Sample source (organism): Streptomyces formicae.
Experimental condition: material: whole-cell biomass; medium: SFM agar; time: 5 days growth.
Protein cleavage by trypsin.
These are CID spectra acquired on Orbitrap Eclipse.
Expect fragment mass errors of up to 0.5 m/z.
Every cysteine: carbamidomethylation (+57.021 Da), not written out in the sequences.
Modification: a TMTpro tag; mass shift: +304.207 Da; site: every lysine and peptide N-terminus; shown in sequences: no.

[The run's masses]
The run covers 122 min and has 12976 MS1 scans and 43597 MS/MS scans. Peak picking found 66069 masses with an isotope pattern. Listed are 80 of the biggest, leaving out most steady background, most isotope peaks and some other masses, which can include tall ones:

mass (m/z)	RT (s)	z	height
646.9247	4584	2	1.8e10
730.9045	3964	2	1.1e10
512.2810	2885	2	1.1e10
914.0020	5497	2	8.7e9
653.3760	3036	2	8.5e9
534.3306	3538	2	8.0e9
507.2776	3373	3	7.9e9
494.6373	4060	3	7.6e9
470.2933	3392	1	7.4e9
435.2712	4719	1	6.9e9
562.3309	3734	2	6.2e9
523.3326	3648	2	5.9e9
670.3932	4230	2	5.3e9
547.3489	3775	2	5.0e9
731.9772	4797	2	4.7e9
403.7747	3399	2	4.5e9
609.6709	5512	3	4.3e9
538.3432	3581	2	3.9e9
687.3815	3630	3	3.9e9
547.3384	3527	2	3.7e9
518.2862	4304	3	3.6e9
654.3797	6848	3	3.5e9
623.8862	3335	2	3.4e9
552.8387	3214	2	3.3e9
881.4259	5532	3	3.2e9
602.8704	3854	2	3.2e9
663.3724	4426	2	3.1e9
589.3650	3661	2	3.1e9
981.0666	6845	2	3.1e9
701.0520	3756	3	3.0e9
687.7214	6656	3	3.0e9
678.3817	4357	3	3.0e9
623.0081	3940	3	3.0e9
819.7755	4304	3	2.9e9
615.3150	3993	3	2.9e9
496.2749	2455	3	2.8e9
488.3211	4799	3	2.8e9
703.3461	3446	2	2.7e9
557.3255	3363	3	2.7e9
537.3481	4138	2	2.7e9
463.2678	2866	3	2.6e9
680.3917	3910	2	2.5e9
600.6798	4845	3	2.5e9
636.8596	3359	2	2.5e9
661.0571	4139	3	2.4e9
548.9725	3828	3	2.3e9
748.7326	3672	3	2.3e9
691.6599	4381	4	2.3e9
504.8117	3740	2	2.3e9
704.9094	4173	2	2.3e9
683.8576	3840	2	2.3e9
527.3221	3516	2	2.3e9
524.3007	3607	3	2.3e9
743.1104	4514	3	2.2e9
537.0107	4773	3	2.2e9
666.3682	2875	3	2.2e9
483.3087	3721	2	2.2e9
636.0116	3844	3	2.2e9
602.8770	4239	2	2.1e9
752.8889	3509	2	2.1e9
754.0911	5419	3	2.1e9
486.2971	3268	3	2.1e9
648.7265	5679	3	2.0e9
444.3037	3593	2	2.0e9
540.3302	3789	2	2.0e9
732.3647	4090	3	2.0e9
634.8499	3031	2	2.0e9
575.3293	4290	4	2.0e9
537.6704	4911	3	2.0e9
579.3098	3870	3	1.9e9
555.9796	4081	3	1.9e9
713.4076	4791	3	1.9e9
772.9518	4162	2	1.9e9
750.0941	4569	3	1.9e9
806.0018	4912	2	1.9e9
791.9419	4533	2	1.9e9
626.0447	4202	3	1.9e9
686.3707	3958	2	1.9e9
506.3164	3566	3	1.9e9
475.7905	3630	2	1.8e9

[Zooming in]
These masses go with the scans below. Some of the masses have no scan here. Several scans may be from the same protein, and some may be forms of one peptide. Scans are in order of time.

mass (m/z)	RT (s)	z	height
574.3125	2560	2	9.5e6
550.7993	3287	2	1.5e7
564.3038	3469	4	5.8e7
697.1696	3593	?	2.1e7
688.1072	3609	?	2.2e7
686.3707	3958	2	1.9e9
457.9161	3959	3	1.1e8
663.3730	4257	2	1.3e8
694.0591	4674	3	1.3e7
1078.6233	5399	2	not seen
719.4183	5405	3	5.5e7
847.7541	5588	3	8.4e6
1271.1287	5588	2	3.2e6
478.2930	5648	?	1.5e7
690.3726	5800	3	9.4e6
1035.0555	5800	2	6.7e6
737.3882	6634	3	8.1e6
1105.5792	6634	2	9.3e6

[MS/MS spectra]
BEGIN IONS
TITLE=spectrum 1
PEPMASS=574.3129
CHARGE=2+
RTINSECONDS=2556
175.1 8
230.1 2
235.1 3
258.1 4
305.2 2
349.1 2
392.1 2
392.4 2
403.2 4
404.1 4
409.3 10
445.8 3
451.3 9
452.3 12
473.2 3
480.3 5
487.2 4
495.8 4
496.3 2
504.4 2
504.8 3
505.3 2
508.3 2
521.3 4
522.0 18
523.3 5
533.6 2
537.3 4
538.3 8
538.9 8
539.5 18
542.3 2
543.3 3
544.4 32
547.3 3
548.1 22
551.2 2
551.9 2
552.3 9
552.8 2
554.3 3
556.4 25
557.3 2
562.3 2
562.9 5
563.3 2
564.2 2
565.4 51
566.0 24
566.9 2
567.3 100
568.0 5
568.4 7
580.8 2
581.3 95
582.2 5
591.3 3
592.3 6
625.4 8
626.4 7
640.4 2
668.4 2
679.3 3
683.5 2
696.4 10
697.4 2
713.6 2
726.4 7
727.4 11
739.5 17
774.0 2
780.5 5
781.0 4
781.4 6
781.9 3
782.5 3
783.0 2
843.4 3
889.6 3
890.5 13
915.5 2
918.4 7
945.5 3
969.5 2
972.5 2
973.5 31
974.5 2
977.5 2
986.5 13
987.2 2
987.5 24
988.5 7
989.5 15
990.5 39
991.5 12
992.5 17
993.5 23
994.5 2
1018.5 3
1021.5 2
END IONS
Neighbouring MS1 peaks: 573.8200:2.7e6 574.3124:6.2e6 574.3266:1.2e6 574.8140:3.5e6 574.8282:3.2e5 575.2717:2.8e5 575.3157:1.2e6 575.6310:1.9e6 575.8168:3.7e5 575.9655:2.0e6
First choice: FDTAPHR 90%
Fragment assignments: 175.1: y1 | 409.3: y3 | 452.3: b1 | 480.3: y4 | 563.3: y5-H2O | 565.4: precursor-H2O²⁺ | 567.3: b2 | 581.3: y5 | 582.2: y5 M+1 | 668.4: b3 | 679.3: y6-NH3 | 696.4: y6 | 697.4: y6 M+1 | 739.5: b4 | 973.5: b6 | 974.5: b6 M+1

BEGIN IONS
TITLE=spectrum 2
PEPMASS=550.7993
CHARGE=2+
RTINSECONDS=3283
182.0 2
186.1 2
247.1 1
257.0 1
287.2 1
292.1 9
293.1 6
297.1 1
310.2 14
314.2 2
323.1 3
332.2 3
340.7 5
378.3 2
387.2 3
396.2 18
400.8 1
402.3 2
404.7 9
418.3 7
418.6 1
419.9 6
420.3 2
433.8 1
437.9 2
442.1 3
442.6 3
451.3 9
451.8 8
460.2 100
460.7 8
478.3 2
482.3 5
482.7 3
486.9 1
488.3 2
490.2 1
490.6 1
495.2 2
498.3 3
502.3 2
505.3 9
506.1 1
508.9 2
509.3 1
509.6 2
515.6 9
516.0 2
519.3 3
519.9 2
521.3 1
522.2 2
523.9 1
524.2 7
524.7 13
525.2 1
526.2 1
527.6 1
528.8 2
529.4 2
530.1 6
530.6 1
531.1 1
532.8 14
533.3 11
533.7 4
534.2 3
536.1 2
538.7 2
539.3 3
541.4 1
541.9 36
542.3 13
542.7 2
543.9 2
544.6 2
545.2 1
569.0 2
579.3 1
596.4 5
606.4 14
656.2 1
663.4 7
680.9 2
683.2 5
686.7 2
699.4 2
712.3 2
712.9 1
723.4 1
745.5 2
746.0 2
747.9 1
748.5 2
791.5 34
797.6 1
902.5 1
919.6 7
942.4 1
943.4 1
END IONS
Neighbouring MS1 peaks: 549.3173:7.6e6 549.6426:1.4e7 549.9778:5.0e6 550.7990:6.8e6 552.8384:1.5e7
First choice: LSTGQQY 99%
Fragment assignments: 292.1: y2-H2O | 310.2: y2 | 418.3: b1 | 420.3: y3-H2O | 495.2: y4 | 505.3: b2 | 541.9: precursor-H2O²⁺ | 596.4: y5 | 606.4: b3 | 663.4: b4 | 683.2: y6 | 791.5: b5 | 919.6: b6

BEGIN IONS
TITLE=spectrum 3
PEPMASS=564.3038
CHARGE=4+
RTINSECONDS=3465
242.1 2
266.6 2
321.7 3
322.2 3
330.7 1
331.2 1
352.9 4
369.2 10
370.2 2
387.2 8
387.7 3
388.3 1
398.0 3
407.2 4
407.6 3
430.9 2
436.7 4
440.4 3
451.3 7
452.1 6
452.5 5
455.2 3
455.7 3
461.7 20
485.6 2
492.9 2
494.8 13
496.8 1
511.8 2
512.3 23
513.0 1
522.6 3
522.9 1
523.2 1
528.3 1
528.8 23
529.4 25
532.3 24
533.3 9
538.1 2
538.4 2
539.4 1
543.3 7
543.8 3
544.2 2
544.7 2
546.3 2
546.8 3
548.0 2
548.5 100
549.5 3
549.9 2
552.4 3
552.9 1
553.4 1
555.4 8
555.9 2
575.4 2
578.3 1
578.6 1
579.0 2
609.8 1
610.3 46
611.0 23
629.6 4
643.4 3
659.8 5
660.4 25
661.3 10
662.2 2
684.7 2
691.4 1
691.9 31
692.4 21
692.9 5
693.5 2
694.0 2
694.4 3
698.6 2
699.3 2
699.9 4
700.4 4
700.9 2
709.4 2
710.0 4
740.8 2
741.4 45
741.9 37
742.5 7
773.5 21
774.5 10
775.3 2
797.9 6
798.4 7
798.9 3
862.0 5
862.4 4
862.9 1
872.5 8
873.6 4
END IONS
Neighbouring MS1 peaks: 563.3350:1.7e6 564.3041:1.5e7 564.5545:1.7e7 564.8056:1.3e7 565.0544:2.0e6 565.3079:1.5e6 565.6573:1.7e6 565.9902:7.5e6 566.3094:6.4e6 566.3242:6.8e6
First choice: GKDM[Oxidation]YYVIQYGHR 99%
Fragment assignments: 369.2: y3 | 370.2: y3 M+1 | 528.8: b4²⁺ | 532.3: y4 | 533.3: y4 M+1 | 610.3: b5²⁺ | 643.4: y5-NH3 | 660.4: y5 | 661.3: y5 M+1 | 691.9: b6²⁺ | 741.4: b7²⁺ | 773.5: y6 | 774.5: y6 M+1 | 862.0: b9²⁺ | 872.5: y7 | 873.6: y7 M+1

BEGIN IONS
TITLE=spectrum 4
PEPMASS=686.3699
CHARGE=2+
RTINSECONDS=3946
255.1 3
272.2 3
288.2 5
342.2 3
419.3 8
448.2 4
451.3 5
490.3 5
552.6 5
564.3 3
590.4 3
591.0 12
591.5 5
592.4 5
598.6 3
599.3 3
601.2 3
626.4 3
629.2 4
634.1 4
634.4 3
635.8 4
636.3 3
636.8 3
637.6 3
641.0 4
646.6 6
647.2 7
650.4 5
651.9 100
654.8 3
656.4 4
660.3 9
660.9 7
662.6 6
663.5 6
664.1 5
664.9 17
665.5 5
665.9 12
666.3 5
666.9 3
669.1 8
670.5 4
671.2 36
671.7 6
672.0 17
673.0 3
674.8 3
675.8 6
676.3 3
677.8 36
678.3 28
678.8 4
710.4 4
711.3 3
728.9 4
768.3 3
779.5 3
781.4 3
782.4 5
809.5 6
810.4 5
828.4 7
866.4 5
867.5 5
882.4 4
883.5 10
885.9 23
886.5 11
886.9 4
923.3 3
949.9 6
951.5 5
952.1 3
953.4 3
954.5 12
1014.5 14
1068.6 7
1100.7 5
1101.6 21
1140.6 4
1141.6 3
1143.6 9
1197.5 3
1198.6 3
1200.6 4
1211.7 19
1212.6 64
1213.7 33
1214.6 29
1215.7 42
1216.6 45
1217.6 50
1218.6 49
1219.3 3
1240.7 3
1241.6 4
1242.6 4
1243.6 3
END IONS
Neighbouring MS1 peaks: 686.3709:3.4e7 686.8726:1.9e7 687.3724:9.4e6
First choice: NATAFGFSPR 90%
Fragment assignments: 272.2: y2 | 342.2: y3-NH3 | 419.3: b1 | 490.3: b2 | 591.5: b3 | 634.4: a4 | 677.8: precursor-H2O²⁺ | 678.3: precursor-NH3²⁺ | 710.4: y6 | 809.5: b5 | 866.4: b6 | 882.4: y8 | 953.4: y9 | 1100.7: b8 | 1197.5: b9

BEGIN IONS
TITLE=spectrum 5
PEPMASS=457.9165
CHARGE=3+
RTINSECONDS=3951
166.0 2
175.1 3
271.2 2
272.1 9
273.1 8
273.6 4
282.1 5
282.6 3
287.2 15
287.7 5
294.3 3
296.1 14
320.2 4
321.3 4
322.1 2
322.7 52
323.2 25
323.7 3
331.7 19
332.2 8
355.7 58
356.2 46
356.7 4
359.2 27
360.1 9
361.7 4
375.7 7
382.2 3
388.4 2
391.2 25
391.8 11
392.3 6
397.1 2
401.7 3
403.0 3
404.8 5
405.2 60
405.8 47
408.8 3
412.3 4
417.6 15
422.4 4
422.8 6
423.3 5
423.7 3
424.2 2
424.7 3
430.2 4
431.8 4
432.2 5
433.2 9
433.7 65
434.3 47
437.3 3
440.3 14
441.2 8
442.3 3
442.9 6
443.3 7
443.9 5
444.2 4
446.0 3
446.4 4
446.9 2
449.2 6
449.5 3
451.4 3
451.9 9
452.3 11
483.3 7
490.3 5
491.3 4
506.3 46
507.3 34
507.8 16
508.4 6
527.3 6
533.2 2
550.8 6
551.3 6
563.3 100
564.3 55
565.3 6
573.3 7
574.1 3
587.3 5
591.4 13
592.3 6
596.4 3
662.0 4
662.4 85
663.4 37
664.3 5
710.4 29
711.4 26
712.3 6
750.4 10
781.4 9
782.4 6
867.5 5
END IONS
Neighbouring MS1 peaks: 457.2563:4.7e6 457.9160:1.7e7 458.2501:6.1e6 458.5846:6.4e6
Same neutral mass as scan 4, in a different charge state and at about the same time. The peaks in common include that scan's b2, b3, y2 and y6.
First choice: NATAFGFSPR 99%
Fragment assignments: 175.1: y1 | 272.1: y2 | 331.7: b4²⁺ | 355.7: y6²⁺ | 359.2: y3 | 360.1: y3 M+1 | 391.2: y7²⁺ or a1 | 405.2: b5²⁺ | 433.7: b6²⁺ | 452.3: precursor-H2O³⁺ | 490.3: b2 | 506.3: y4 | 507.8: b7²⁺ | 563.3: y5 | 573.3: b3-H2O | 591.4: b3 | 592.3: b3 M+1 | 662.4: b4 | 663.4: b4 M+1 | 710.4: y6 | 781.4: y7

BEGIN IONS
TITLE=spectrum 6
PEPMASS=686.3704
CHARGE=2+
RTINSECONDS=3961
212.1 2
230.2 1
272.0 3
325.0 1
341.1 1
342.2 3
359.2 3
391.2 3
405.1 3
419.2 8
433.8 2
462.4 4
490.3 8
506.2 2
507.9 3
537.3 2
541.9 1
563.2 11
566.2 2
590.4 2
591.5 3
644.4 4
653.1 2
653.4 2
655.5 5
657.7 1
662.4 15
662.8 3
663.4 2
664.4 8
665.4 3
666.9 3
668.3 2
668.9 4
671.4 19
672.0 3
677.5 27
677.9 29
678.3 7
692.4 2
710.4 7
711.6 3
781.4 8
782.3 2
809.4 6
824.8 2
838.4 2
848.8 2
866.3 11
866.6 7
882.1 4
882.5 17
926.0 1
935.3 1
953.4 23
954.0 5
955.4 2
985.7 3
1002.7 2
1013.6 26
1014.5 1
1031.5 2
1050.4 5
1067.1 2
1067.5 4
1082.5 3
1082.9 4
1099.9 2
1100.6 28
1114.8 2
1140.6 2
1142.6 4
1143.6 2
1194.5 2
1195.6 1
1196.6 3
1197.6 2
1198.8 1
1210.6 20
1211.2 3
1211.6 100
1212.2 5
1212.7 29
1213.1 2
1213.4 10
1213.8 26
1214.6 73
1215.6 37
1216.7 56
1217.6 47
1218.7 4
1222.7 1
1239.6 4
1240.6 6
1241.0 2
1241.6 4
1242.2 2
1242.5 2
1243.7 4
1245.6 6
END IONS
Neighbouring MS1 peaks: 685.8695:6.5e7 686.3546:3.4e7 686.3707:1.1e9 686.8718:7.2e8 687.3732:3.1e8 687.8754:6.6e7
The same precursor as scan 4 and at about the same time. Shared peaks include that scan's b1, b2, b3, b5, b8, y6, y8 and y9.
First choice: NATAFGFSPR 99%
Fragment assignments: 342.2: y3-NH3 | 359.2: y3 | 419.2: b1 | 462.4: a2 | 490.3: b2 | 563.2: y5 | 591.5: b3 | 644.4: b4-H2O | 662.4: b4 | 677.5: precursor-H2O²⁺ | 692.4: y6-H2O | 710.4: y6 | 809.4: b5 | 882.5: y8 | 953.4: y9 | 1013.6: b7 | 1014.5: b7 M+1 | 1082.5: b8-H2O | 1100.6: b8

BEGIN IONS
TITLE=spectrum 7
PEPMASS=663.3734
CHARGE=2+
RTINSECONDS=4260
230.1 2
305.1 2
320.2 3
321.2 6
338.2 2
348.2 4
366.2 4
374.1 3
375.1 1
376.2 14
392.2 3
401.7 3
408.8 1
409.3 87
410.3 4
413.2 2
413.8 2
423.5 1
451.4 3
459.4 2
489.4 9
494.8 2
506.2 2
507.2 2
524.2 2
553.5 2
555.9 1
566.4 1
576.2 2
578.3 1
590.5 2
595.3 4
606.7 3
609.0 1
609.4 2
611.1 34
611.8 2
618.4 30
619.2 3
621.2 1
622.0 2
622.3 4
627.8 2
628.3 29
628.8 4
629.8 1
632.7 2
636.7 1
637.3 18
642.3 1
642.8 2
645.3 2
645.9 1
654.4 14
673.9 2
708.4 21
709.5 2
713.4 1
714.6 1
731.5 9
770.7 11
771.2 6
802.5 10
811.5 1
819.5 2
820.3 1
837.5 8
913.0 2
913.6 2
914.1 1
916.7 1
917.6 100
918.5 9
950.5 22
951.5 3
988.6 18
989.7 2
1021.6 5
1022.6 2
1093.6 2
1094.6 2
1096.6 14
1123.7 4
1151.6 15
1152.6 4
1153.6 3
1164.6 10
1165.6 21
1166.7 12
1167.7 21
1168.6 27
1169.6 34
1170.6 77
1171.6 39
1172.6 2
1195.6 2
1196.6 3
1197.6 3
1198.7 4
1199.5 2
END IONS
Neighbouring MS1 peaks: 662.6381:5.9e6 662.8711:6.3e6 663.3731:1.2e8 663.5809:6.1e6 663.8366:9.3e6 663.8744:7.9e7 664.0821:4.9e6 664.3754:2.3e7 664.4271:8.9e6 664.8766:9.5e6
First choice: ALELADAYR 99%
Fragment assignments: 320.2: y2-H2O | 321.2: y2-NH3 | 338.2: y2 | 348.2: a1 | 376.2: b1 | 392.2: y3-NH3 | 409.3: y3 | 410.3: y3 M+1 | 489.4: b2 | 595.3: y5 | 618.4: b3 | 619.2: b3 M+1 | 654.4: precursor-H2O²⁺ | 708.4: y6 | 709.5: y6 M+1 | 731.5: b4 | 802.5: b5 | 837.5: y7 | 917.6: b6 | 918.5: b6 M+1 | 950.5: y8 | 951.5: y8 M+1 | 988.6: b7 | 989.7: b7 M+1 | 1123.7: a8 | 1151.6: b8 | 1152.6: b8 M+1

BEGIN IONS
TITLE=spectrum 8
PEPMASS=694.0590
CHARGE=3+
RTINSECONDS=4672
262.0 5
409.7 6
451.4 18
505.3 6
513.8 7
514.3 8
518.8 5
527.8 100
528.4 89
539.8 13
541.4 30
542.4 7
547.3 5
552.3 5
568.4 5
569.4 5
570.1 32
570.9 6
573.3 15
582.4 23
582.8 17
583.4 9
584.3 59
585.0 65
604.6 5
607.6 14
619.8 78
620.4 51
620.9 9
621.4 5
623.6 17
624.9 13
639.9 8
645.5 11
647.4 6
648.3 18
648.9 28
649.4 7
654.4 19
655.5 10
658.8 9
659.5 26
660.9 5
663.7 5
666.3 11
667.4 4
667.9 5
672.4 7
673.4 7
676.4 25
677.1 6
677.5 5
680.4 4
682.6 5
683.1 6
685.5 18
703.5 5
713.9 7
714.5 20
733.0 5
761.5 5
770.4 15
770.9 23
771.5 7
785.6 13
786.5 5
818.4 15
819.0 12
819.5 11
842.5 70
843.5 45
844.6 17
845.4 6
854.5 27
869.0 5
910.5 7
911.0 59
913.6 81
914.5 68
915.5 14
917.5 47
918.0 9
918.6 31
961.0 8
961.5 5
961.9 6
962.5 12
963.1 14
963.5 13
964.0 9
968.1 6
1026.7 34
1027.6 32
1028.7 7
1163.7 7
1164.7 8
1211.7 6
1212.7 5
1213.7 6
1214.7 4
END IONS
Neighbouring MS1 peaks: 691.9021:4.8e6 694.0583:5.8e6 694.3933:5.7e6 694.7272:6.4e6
First choice: AEAAGGGVHLAGMLPVVAR 99%
Fragment assignments: 505.3: b2 | 513.8: y10²⁺ | 527.8: b9²⁺ | 541.4: y5 | 542.4: y5 M+1 | 582.4: y11²⁺ | 584.3: b10²⁺ | 619.8: b11²⁺ | 647.4: b4 | 648.3: b12²⁺ | 654.4: y6 | 655.5: y6 M+1 | 676.4: a5 | 713.9: b13²⁺ | 761.5: b6 | 770.4: b14²⁺ | 785.6: y7 | 786.5: y7 M+1 | 818.4: b7 | 819.0: b15²⁺ | 842.5: y8 | 843.5: y8 M+1 | 913.6: y9 | 917.5: b8 | 918.0: b17²⁺ | 1026.7: y10 | 1163.7: y11

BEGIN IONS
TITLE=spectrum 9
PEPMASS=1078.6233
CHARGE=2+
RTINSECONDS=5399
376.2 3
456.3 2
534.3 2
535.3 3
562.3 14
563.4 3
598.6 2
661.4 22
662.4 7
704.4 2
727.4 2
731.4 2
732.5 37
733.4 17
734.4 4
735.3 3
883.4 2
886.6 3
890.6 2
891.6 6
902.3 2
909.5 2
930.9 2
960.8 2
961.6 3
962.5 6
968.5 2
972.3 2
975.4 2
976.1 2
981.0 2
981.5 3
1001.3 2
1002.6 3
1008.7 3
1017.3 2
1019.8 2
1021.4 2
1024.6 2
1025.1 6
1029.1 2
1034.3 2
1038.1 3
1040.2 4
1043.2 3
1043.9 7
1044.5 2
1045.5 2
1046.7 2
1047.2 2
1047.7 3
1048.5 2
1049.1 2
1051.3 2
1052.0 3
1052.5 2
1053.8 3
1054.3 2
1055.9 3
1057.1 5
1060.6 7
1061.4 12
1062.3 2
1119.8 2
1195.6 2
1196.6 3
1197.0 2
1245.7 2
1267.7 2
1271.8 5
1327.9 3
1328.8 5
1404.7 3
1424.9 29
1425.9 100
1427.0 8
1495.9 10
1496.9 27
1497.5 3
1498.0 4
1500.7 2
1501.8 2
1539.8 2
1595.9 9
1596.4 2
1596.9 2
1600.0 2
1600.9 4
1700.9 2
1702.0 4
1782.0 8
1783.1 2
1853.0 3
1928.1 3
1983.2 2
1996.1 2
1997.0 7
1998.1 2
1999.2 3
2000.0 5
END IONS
First choice: AGEVAPGPLVAYAVTPALR 99%
Fragment assignments: 376.2: b1 | 456.3: y4 | 534.3: a3 | 562.3: b3 | 563.4: b3 M+1 | 661.4: b4 | 662.4: b4 M+1 | 727.4: y7 | 732.5: b5 | 733.4: b5 M+1 | 886.6: b7 | 890.6: y8 | 961.6: y9 | 1060.6: y10 | 1195.6: b10 | 1327.9: y13 | 1424.9: y14 | 1495.9: y15 | 1700.9: b15

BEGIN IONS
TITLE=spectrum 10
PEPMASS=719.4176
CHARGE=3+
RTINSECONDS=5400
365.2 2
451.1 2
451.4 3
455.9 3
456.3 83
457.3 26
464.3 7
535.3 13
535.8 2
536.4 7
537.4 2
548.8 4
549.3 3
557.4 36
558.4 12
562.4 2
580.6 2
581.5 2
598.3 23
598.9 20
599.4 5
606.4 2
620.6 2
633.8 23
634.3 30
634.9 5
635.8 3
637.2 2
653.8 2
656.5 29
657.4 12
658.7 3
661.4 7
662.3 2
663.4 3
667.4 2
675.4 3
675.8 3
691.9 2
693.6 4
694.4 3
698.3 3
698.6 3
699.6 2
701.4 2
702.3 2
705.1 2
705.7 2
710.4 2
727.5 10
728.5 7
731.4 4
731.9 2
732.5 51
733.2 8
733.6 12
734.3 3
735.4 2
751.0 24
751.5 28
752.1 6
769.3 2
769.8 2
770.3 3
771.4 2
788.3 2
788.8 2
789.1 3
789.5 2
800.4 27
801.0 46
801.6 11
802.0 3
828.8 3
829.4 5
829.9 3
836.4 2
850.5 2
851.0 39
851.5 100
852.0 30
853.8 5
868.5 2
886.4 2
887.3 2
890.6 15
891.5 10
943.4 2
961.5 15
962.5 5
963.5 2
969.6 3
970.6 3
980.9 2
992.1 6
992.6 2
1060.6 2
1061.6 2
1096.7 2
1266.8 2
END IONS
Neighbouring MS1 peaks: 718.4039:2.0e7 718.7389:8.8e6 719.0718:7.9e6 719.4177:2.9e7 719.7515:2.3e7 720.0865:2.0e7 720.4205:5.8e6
The same neutral mass as scan 9, in a different charge state and at about the same time. Recurring here: that scan's b3, b4, b5, y4, y7, y8 and y9.
First choice: AGEVAPGPLVAYAVTPALR 99%
Fragment assignments: 456.3: y4 | 457.3: y4 M+1 | 557.4: y5 | 558.4: y5 M+1 | 562.4: b3 | 598.3: b10²⁺ | 634.3: b11²⁺ | 656.5: y6 | 657.4: y6 M+1 | 661.4: b4 | 662.3: b4 M+1 | 727.5: y7 | 732.5: b5 | 751.0: b13²⁺ | 800.4: b14²⁺ | 851.5: b15²⁺ | 890.6: y8 | 891.5: y8 M+1 | 961.5: y9 | 962.5: y9 M+1 | 1096.7: b9 | 1266.8: b11

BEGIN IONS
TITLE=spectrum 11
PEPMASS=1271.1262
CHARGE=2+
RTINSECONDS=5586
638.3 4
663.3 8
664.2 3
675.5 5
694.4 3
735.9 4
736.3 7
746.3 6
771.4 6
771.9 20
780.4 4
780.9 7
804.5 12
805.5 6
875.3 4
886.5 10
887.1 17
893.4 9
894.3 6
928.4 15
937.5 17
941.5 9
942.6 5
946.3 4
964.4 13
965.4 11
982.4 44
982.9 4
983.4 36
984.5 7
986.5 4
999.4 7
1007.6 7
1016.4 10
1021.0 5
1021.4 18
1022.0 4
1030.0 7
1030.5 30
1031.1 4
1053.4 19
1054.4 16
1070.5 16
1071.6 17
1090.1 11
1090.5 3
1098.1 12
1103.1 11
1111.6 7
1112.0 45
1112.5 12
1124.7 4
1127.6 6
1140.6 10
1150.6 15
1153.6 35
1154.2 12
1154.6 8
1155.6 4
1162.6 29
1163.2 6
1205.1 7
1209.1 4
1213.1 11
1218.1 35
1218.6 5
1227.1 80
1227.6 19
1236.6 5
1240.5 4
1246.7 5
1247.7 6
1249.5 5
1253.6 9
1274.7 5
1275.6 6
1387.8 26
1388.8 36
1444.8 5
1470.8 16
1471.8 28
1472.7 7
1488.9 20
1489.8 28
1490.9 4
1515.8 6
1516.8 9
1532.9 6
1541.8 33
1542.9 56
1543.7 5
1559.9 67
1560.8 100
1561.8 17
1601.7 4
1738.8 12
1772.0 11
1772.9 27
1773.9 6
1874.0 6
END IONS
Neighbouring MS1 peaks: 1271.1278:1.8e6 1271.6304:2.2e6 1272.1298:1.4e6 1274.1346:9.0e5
First choice: SIGLEHEGFLTAPDTWYTEA 99%
Fragment assignments: 675.5: b4 | 804.5: b5 | 805.5: b5 M+1 | 886.5: b14²⁺ | 941.5: b6 | 942.6: b6 M+1 | 964.4: y8-H2O | 982.4: y8 | 1053.4: y9 | 1054.4: y9 M+1 | 1070.5: b7 | 1112.0: b17²⁺ | 1127.6: b8 | 1246.7: a9 | 1249.5: y11-H2O | 1274.7: b9 | 1387.8: b10 | 1470.8: b11-H2O | 1471.8: y13 | 1472.7: y13 M+1 | 1488.9: b11 | 1541.8: b12-H2O | 1559.9: b12 | 1772.0: b14

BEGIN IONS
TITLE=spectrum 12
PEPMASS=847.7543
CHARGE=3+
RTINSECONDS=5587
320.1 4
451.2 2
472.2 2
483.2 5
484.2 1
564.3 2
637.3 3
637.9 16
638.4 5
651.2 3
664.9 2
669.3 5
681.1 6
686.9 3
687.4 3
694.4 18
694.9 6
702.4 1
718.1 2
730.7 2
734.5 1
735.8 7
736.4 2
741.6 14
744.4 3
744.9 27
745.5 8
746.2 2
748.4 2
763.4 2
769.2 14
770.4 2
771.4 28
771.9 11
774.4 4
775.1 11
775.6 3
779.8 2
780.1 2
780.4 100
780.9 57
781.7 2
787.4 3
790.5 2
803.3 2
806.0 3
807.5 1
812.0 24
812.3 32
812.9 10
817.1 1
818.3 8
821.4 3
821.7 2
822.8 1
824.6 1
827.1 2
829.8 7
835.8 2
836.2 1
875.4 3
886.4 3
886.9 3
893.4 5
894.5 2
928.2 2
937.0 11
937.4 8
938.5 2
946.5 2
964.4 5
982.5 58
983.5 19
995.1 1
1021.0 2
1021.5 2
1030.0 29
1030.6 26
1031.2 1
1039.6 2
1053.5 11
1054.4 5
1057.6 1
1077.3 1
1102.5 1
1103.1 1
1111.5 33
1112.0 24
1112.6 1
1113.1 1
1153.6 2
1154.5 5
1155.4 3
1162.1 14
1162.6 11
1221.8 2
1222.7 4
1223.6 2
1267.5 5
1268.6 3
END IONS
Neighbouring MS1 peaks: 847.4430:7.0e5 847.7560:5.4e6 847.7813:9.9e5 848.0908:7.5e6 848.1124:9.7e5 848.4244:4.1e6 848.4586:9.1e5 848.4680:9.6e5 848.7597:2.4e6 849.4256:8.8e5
Same neutral mass as scan 11, in a different charge state and at about the same time. The peaks in common include that scan's b14²⁺, b17²⁺, y8 and y9.
First choice: SIGLEHEGFLTAPDTWYTEA 99%
Fragment assignments: 320.1: y3 | 483.2: y4 | 484.2: y4 M+1 | 637.9: b9²⁺ | 651.2: y5-H2O | 669.3: y5 | 694.4: b10²⁺ | 744.9: b11²⁺ | 771.4: b12-H2O²⁺ | 780.4: b12²⁺ | 886.4: b14²⁺ | 937.0: b15²⁺ | 964.4: y8-H2O | 982.5: y8 | 983.5: y8 M+1 | 1030.0: b16²⁺ | 1053.5: y9 | 1054.4: y9 M+1 | 1111.5: b17²⁺ | 1154.5: y10 | 1155.4: y10 M+1 | 1162.1: b18²⁺ | 1267.5: y11 | 1268.6: y11 M+1

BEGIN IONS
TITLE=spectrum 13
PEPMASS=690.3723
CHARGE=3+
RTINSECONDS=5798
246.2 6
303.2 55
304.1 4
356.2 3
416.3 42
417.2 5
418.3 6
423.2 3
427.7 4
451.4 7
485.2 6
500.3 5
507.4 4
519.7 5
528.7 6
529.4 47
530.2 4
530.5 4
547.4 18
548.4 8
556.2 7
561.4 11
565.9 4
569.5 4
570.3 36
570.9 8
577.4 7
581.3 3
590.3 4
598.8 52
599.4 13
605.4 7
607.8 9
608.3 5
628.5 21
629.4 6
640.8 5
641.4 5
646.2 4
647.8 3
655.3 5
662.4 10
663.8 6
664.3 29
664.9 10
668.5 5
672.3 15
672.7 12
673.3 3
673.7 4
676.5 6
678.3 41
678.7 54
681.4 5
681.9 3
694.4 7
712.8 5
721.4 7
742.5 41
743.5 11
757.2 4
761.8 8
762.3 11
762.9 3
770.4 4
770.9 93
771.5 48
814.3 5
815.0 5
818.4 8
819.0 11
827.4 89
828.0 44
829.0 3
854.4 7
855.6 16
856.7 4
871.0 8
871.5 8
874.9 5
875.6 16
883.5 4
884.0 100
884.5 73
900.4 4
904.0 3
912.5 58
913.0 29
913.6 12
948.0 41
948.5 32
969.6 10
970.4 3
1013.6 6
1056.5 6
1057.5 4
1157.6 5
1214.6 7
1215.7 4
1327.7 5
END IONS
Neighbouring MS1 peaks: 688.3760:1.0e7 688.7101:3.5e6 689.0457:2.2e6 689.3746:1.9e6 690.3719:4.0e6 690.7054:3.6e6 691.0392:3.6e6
First choice: LEFCDSTGLNVLLGAR 99%
Fragment assignments: 246.2: y2 | 303.2: y3 | 416.3: y4 | 417.2: y4 M+1 | 418.3: b1 | 507.4: y10²⁺ | 529.4: y5 | 547.4: b2 | 548.4: b2 M+1 | 598.8: b8-H2O²⁺ | 607.8: b8²⁺ | 628.5: y6 | 629.4: y6 M+1 | 664.3: b9²⁺ | 676.5: b3-H2O | 694.4: b3 | 721.4: b10²⁺ | 742.5: y7 | 743.5: y7 M+1 | 761.8: y14²⁺ or b11-H2O²⁺ | 770.9: b11²⁺ | 827.4: b12²⁺ | 854.4: b4 | 855.6: y8 | 856.7: y8 M+1 | 884.0: b13²⁺ | 913.0: b14²⁺ | 948.0: b15²⁺ | 969.6: b5 | 970.4: b5 M+1 | 1013.6: y10 | 1056.5: b6 | 1057.5: b6 M+1 | 1157.6: b7 | 1214.6: b8 | 1327.7: b9

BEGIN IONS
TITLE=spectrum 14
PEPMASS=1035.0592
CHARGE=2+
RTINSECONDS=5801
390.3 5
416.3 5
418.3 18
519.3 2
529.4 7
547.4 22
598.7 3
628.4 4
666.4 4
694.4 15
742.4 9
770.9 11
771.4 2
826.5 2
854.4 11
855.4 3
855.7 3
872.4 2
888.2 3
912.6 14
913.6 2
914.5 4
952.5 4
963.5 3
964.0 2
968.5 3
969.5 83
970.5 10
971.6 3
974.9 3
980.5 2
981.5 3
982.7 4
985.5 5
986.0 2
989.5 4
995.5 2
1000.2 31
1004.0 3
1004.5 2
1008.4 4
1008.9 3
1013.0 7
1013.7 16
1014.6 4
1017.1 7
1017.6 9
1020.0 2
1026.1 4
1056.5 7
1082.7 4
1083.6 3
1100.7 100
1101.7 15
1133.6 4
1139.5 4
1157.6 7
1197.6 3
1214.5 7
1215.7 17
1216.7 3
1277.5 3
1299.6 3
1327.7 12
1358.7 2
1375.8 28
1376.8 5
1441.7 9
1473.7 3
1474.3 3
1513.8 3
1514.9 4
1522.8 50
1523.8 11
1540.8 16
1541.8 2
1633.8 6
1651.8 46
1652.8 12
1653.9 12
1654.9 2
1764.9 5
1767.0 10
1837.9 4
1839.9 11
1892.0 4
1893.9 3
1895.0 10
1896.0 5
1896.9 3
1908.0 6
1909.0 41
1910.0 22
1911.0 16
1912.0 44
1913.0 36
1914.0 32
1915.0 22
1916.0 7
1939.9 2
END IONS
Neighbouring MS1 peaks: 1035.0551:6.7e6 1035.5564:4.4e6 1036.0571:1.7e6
Same neutral mass as scan 13, at another charge and at about the same time. Shared peaks include scan 13's b6, b7, b8, b9, y4, y6, y7 and y10.
First choice: LEFCDSTGLNVLLGAR 99%
Fragment assignments: 390.3: a1 | 416.3: y4 | 418.3: b1 | 519.3: a2 | 547.4: b2 | 628.4: y6 | 666.4: a3 | 694.4: b3 | 742.4: y7 | 854.4: b4 | 855.4: b4 M+1 | 912.6: y9 | 913.6: y9 M+1 | 952.5: b5-NH3 | 969.5: b5 | 970.5: b5 M+1 | 995.5: y10-H2O | 1013.7: y10 | 1014.6: y10 M+1 | 1026.1: precursor-H2O²⁺ | 1056.5: b6 | 1082.7: y11-H2O | 1100.7: y11 | 1101.7: y11 M+1 | 1139.5: b7-H2O | 1157.6: b7 | 1214.5: b8 | 1215.7: y12 | 1216.7: y12 M+1 | 1327.7: b9 | 1358.7: y13-NH3 | 1375.8: y13 | 1376.8: y13 M+1 | 1441.7: b10 | 1522.8: y14 | 1540.8: b11 | 1541.8: b11 M+1 | 1633.8: y15-H2O | 1651.8: y15 | 1652.8: y15 M+1 | 1653.9: b12 | 1654.9: b12 M+1 | 1767.0: b13 | 1895.0: b15 | 1896.0: b15 M+1

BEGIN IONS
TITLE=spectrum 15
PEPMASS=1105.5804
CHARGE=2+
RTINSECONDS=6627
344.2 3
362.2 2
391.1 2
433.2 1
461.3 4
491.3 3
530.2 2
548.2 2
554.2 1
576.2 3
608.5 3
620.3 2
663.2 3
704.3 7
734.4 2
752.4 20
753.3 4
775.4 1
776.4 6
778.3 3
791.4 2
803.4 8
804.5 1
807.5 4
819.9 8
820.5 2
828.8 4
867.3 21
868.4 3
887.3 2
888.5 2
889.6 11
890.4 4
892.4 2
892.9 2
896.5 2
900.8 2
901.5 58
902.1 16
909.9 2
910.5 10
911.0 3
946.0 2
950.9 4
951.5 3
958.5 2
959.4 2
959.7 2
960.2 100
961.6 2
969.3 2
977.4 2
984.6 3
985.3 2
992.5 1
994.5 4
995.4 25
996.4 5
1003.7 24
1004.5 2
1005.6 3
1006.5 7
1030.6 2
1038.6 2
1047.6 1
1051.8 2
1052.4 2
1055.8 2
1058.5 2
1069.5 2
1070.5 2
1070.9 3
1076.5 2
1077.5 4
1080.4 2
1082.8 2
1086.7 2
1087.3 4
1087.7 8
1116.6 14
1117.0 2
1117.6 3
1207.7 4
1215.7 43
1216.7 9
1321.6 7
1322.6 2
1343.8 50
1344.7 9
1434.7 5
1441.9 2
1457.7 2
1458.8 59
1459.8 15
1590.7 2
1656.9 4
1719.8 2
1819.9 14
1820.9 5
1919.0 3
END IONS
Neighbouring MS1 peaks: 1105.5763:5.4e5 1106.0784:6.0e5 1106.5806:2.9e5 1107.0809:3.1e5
First choice: WEGVLNLVQDPTYVSW 99%
Fragment assignments: 491.3: b1 | 554.2: y4 | 620.3: b2 | 752.4: y6 | 753.3: y6 M+1 | 776.4: b4 | 867.3: y7 | 868.4: y7 M+1 | 889.6: b5 | 995.4: y8 | 996.4: y8 M+1 | 1003.7: b6 | 1076.5: y9-H2O | 1077.5: y9-NH3 | 1116.6: b7 | 1207.7: y10 | 1215.7: b8 | 1216.7: b8 M+1 | 1321.6: y11 | 1322.6: y11 M+1 | 1343.8: b9 | 1344.7: b9 M+1 | 1434.7: y12 | 1458.8: b10 | 1459.8: b10 M+1 | 1656.9: b12 | 1719.8: y15 | 1819.9: b13 | 1820.9: b13 M+1 | 1919.0: b14

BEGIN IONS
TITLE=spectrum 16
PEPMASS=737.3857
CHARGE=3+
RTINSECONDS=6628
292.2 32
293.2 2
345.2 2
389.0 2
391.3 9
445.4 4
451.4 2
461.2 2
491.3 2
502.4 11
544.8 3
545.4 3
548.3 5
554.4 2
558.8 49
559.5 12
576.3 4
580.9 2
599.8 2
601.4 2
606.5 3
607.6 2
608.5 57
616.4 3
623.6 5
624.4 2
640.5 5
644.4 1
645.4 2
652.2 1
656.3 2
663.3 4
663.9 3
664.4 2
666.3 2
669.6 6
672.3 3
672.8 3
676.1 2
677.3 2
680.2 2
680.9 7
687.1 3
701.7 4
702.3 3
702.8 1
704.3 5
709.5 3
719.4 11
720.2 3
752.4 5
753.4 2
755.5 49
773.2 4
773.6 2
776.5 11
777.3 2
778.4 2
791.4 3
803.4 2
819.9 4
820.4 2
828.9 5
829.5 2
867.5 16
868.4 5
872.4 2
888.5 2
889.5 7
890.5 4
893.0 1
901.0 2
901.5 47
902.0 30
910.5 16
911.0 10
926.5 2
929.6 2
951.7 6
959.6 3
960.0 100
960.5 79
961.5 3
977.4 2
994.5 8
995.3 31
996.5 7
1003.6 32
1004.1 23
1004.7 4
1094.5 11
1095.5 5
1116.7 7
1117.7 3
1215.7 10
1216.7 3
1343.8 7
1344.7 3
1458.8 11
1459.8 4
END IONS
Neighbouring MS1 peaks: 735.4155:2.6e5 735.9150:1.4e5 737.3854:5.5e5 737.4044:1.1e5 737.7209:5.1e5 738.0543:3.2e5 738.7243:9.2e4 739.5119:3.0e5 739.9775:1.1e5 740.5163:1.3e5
The same neutral mass as scan 15, at another charge and at about the same time. Shared peaks include scan 15's b7, b8, b9, b10, y4, y6, y7 and y8.
First choice: WEGVLNLVQDPTYVSW 99%
Fragment assignments: 292.2: y2 | 391.3: y3 | 491.3: b1 | 502.4: b6²⁺ | 554.4: y4 | 558.8: b7²⁺ | 608.5: b8²⁺ | 677.3: b3 | 752.4: y6 | 753.4: y6 M+1 | 776.5: b4 | 777.3: b4 M+1 | 778.4: b11²⁺ | 828.9: b12²⁺ | 867.5: y7 | 868.4: y7 M+1 | 889.5: b5 | 890.5: b5 M+1 | 901.5: b13-H2O²⁺ | 910.5: b13²⁺ | 960.0: b14²⁺ | 994.5: b15-H2O²⁺ | 995.3: y8 | 996.5: y8 M+1 | 1003.6: b6 or b15²⁺ | 1094.5: y9 | 1095.5: y9 M+1 | 1116.7: b7 | 1117.7: b7 M+1 | 1215.7: b8 | 1216.7: b8 M+1 | 1343.8: b9 | 1344.7: b9 M+1 | 1458.8: b10 | 1459.8: b10 M+1

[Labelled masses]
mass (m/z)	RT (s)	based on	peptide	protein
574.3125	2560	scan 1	FDTAPHR	N-acetylmuramoyl-L-alanine amidase (A0A291QMJ0)
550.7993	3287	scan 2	LSTGQQY	N-acetylmuramoyl-L-alanine amidase (A0A291QMJ0)
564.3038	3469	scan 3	GKDM[Oxidation]YYVIQYGHR	N-acetylmuramoyl-L-alanine amidase (A0A291QMJ0)
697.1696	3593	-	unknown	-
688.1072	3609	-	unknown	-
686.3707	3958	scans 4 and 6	NATAFGFSPR	UDP-glucose 4-epimerase (A0A291Q0G1)
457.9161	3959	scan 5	NATAFGFSPR	UDP-glucose 4-epimerase (A0A291Q0G1)
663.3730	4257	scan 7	ALELADAYR	UDP-glucose 4-epimerase (A0A291Q0G1)
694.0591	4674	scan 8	AEAAGGGVHLAGMLPVVAR	Anti-sigma factor antagonist (A0ABY3WSF1)
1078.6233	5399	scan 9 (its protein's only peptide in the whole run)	AGEVAPGPLVAYAVTPALR	Uncharacterized protein (A0A291Q9M7) (rests on one peptide)
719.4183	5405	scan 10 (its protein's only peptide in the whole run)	AGEVAPGPLVAYAVTPALR	Uncharacterized protein (A0A291Q9M7) (rests on one peptide)
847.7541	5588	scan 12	SIGLEHEGFLTAPDTWYTEA	N-acetylmuramoyl-L-alanine amidase (A0A291QMJ0)
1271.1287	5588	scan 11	SIGLEHEGFLTAPDTWYTEA	N-acetylmuramoyl-L-alanine amidase (A0A291QMJ0)
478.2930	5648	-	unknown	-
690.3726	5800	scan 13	LEFCDSTGLNVLLGAR	Anti-sigma factor antagonist (A0ABY3WSF1)
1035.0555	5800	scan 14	LEFCDSTGLNVLLGAR	Anti-sigma factor antagonist (A0ABY3WSF1)
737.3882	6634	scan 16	WEGVLNLVQDPTYVSW	N-acetylmuramoyl-L-alanine amidase (A0A291QMJ0)
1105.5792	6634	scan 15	WEGVLNLVQDPTYVSW	N-acetylmuramoyl-L-alanine amidase (A0A291QMJ0)

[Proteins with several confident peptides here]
- Scans 1, 2, 3, 11, 12, 15 and 16: 5 peptides of N-acetylmuramoyl-L-alanine amidase (KY5_7686c, A0A291QMJ0). These scans cover residues 313-328, 361-380, 521-527, 625-631 and 635-647 of its 663 residues.
- Scans 4, 5, 6 and 7: 2 peptides of UDP-glucose 4-epimerase (KY5_0153c, A0A291Q0G1). These scans cover residues 166-175 and 297-305 of its 340 residues.
- Scans 8, 13 and 14: 2 peptides of Anti-sigma factor antagonist (J4032_32385, A0ABY3WSF1). These scans cover residues 63-78 and 81-99 of its 122 residues.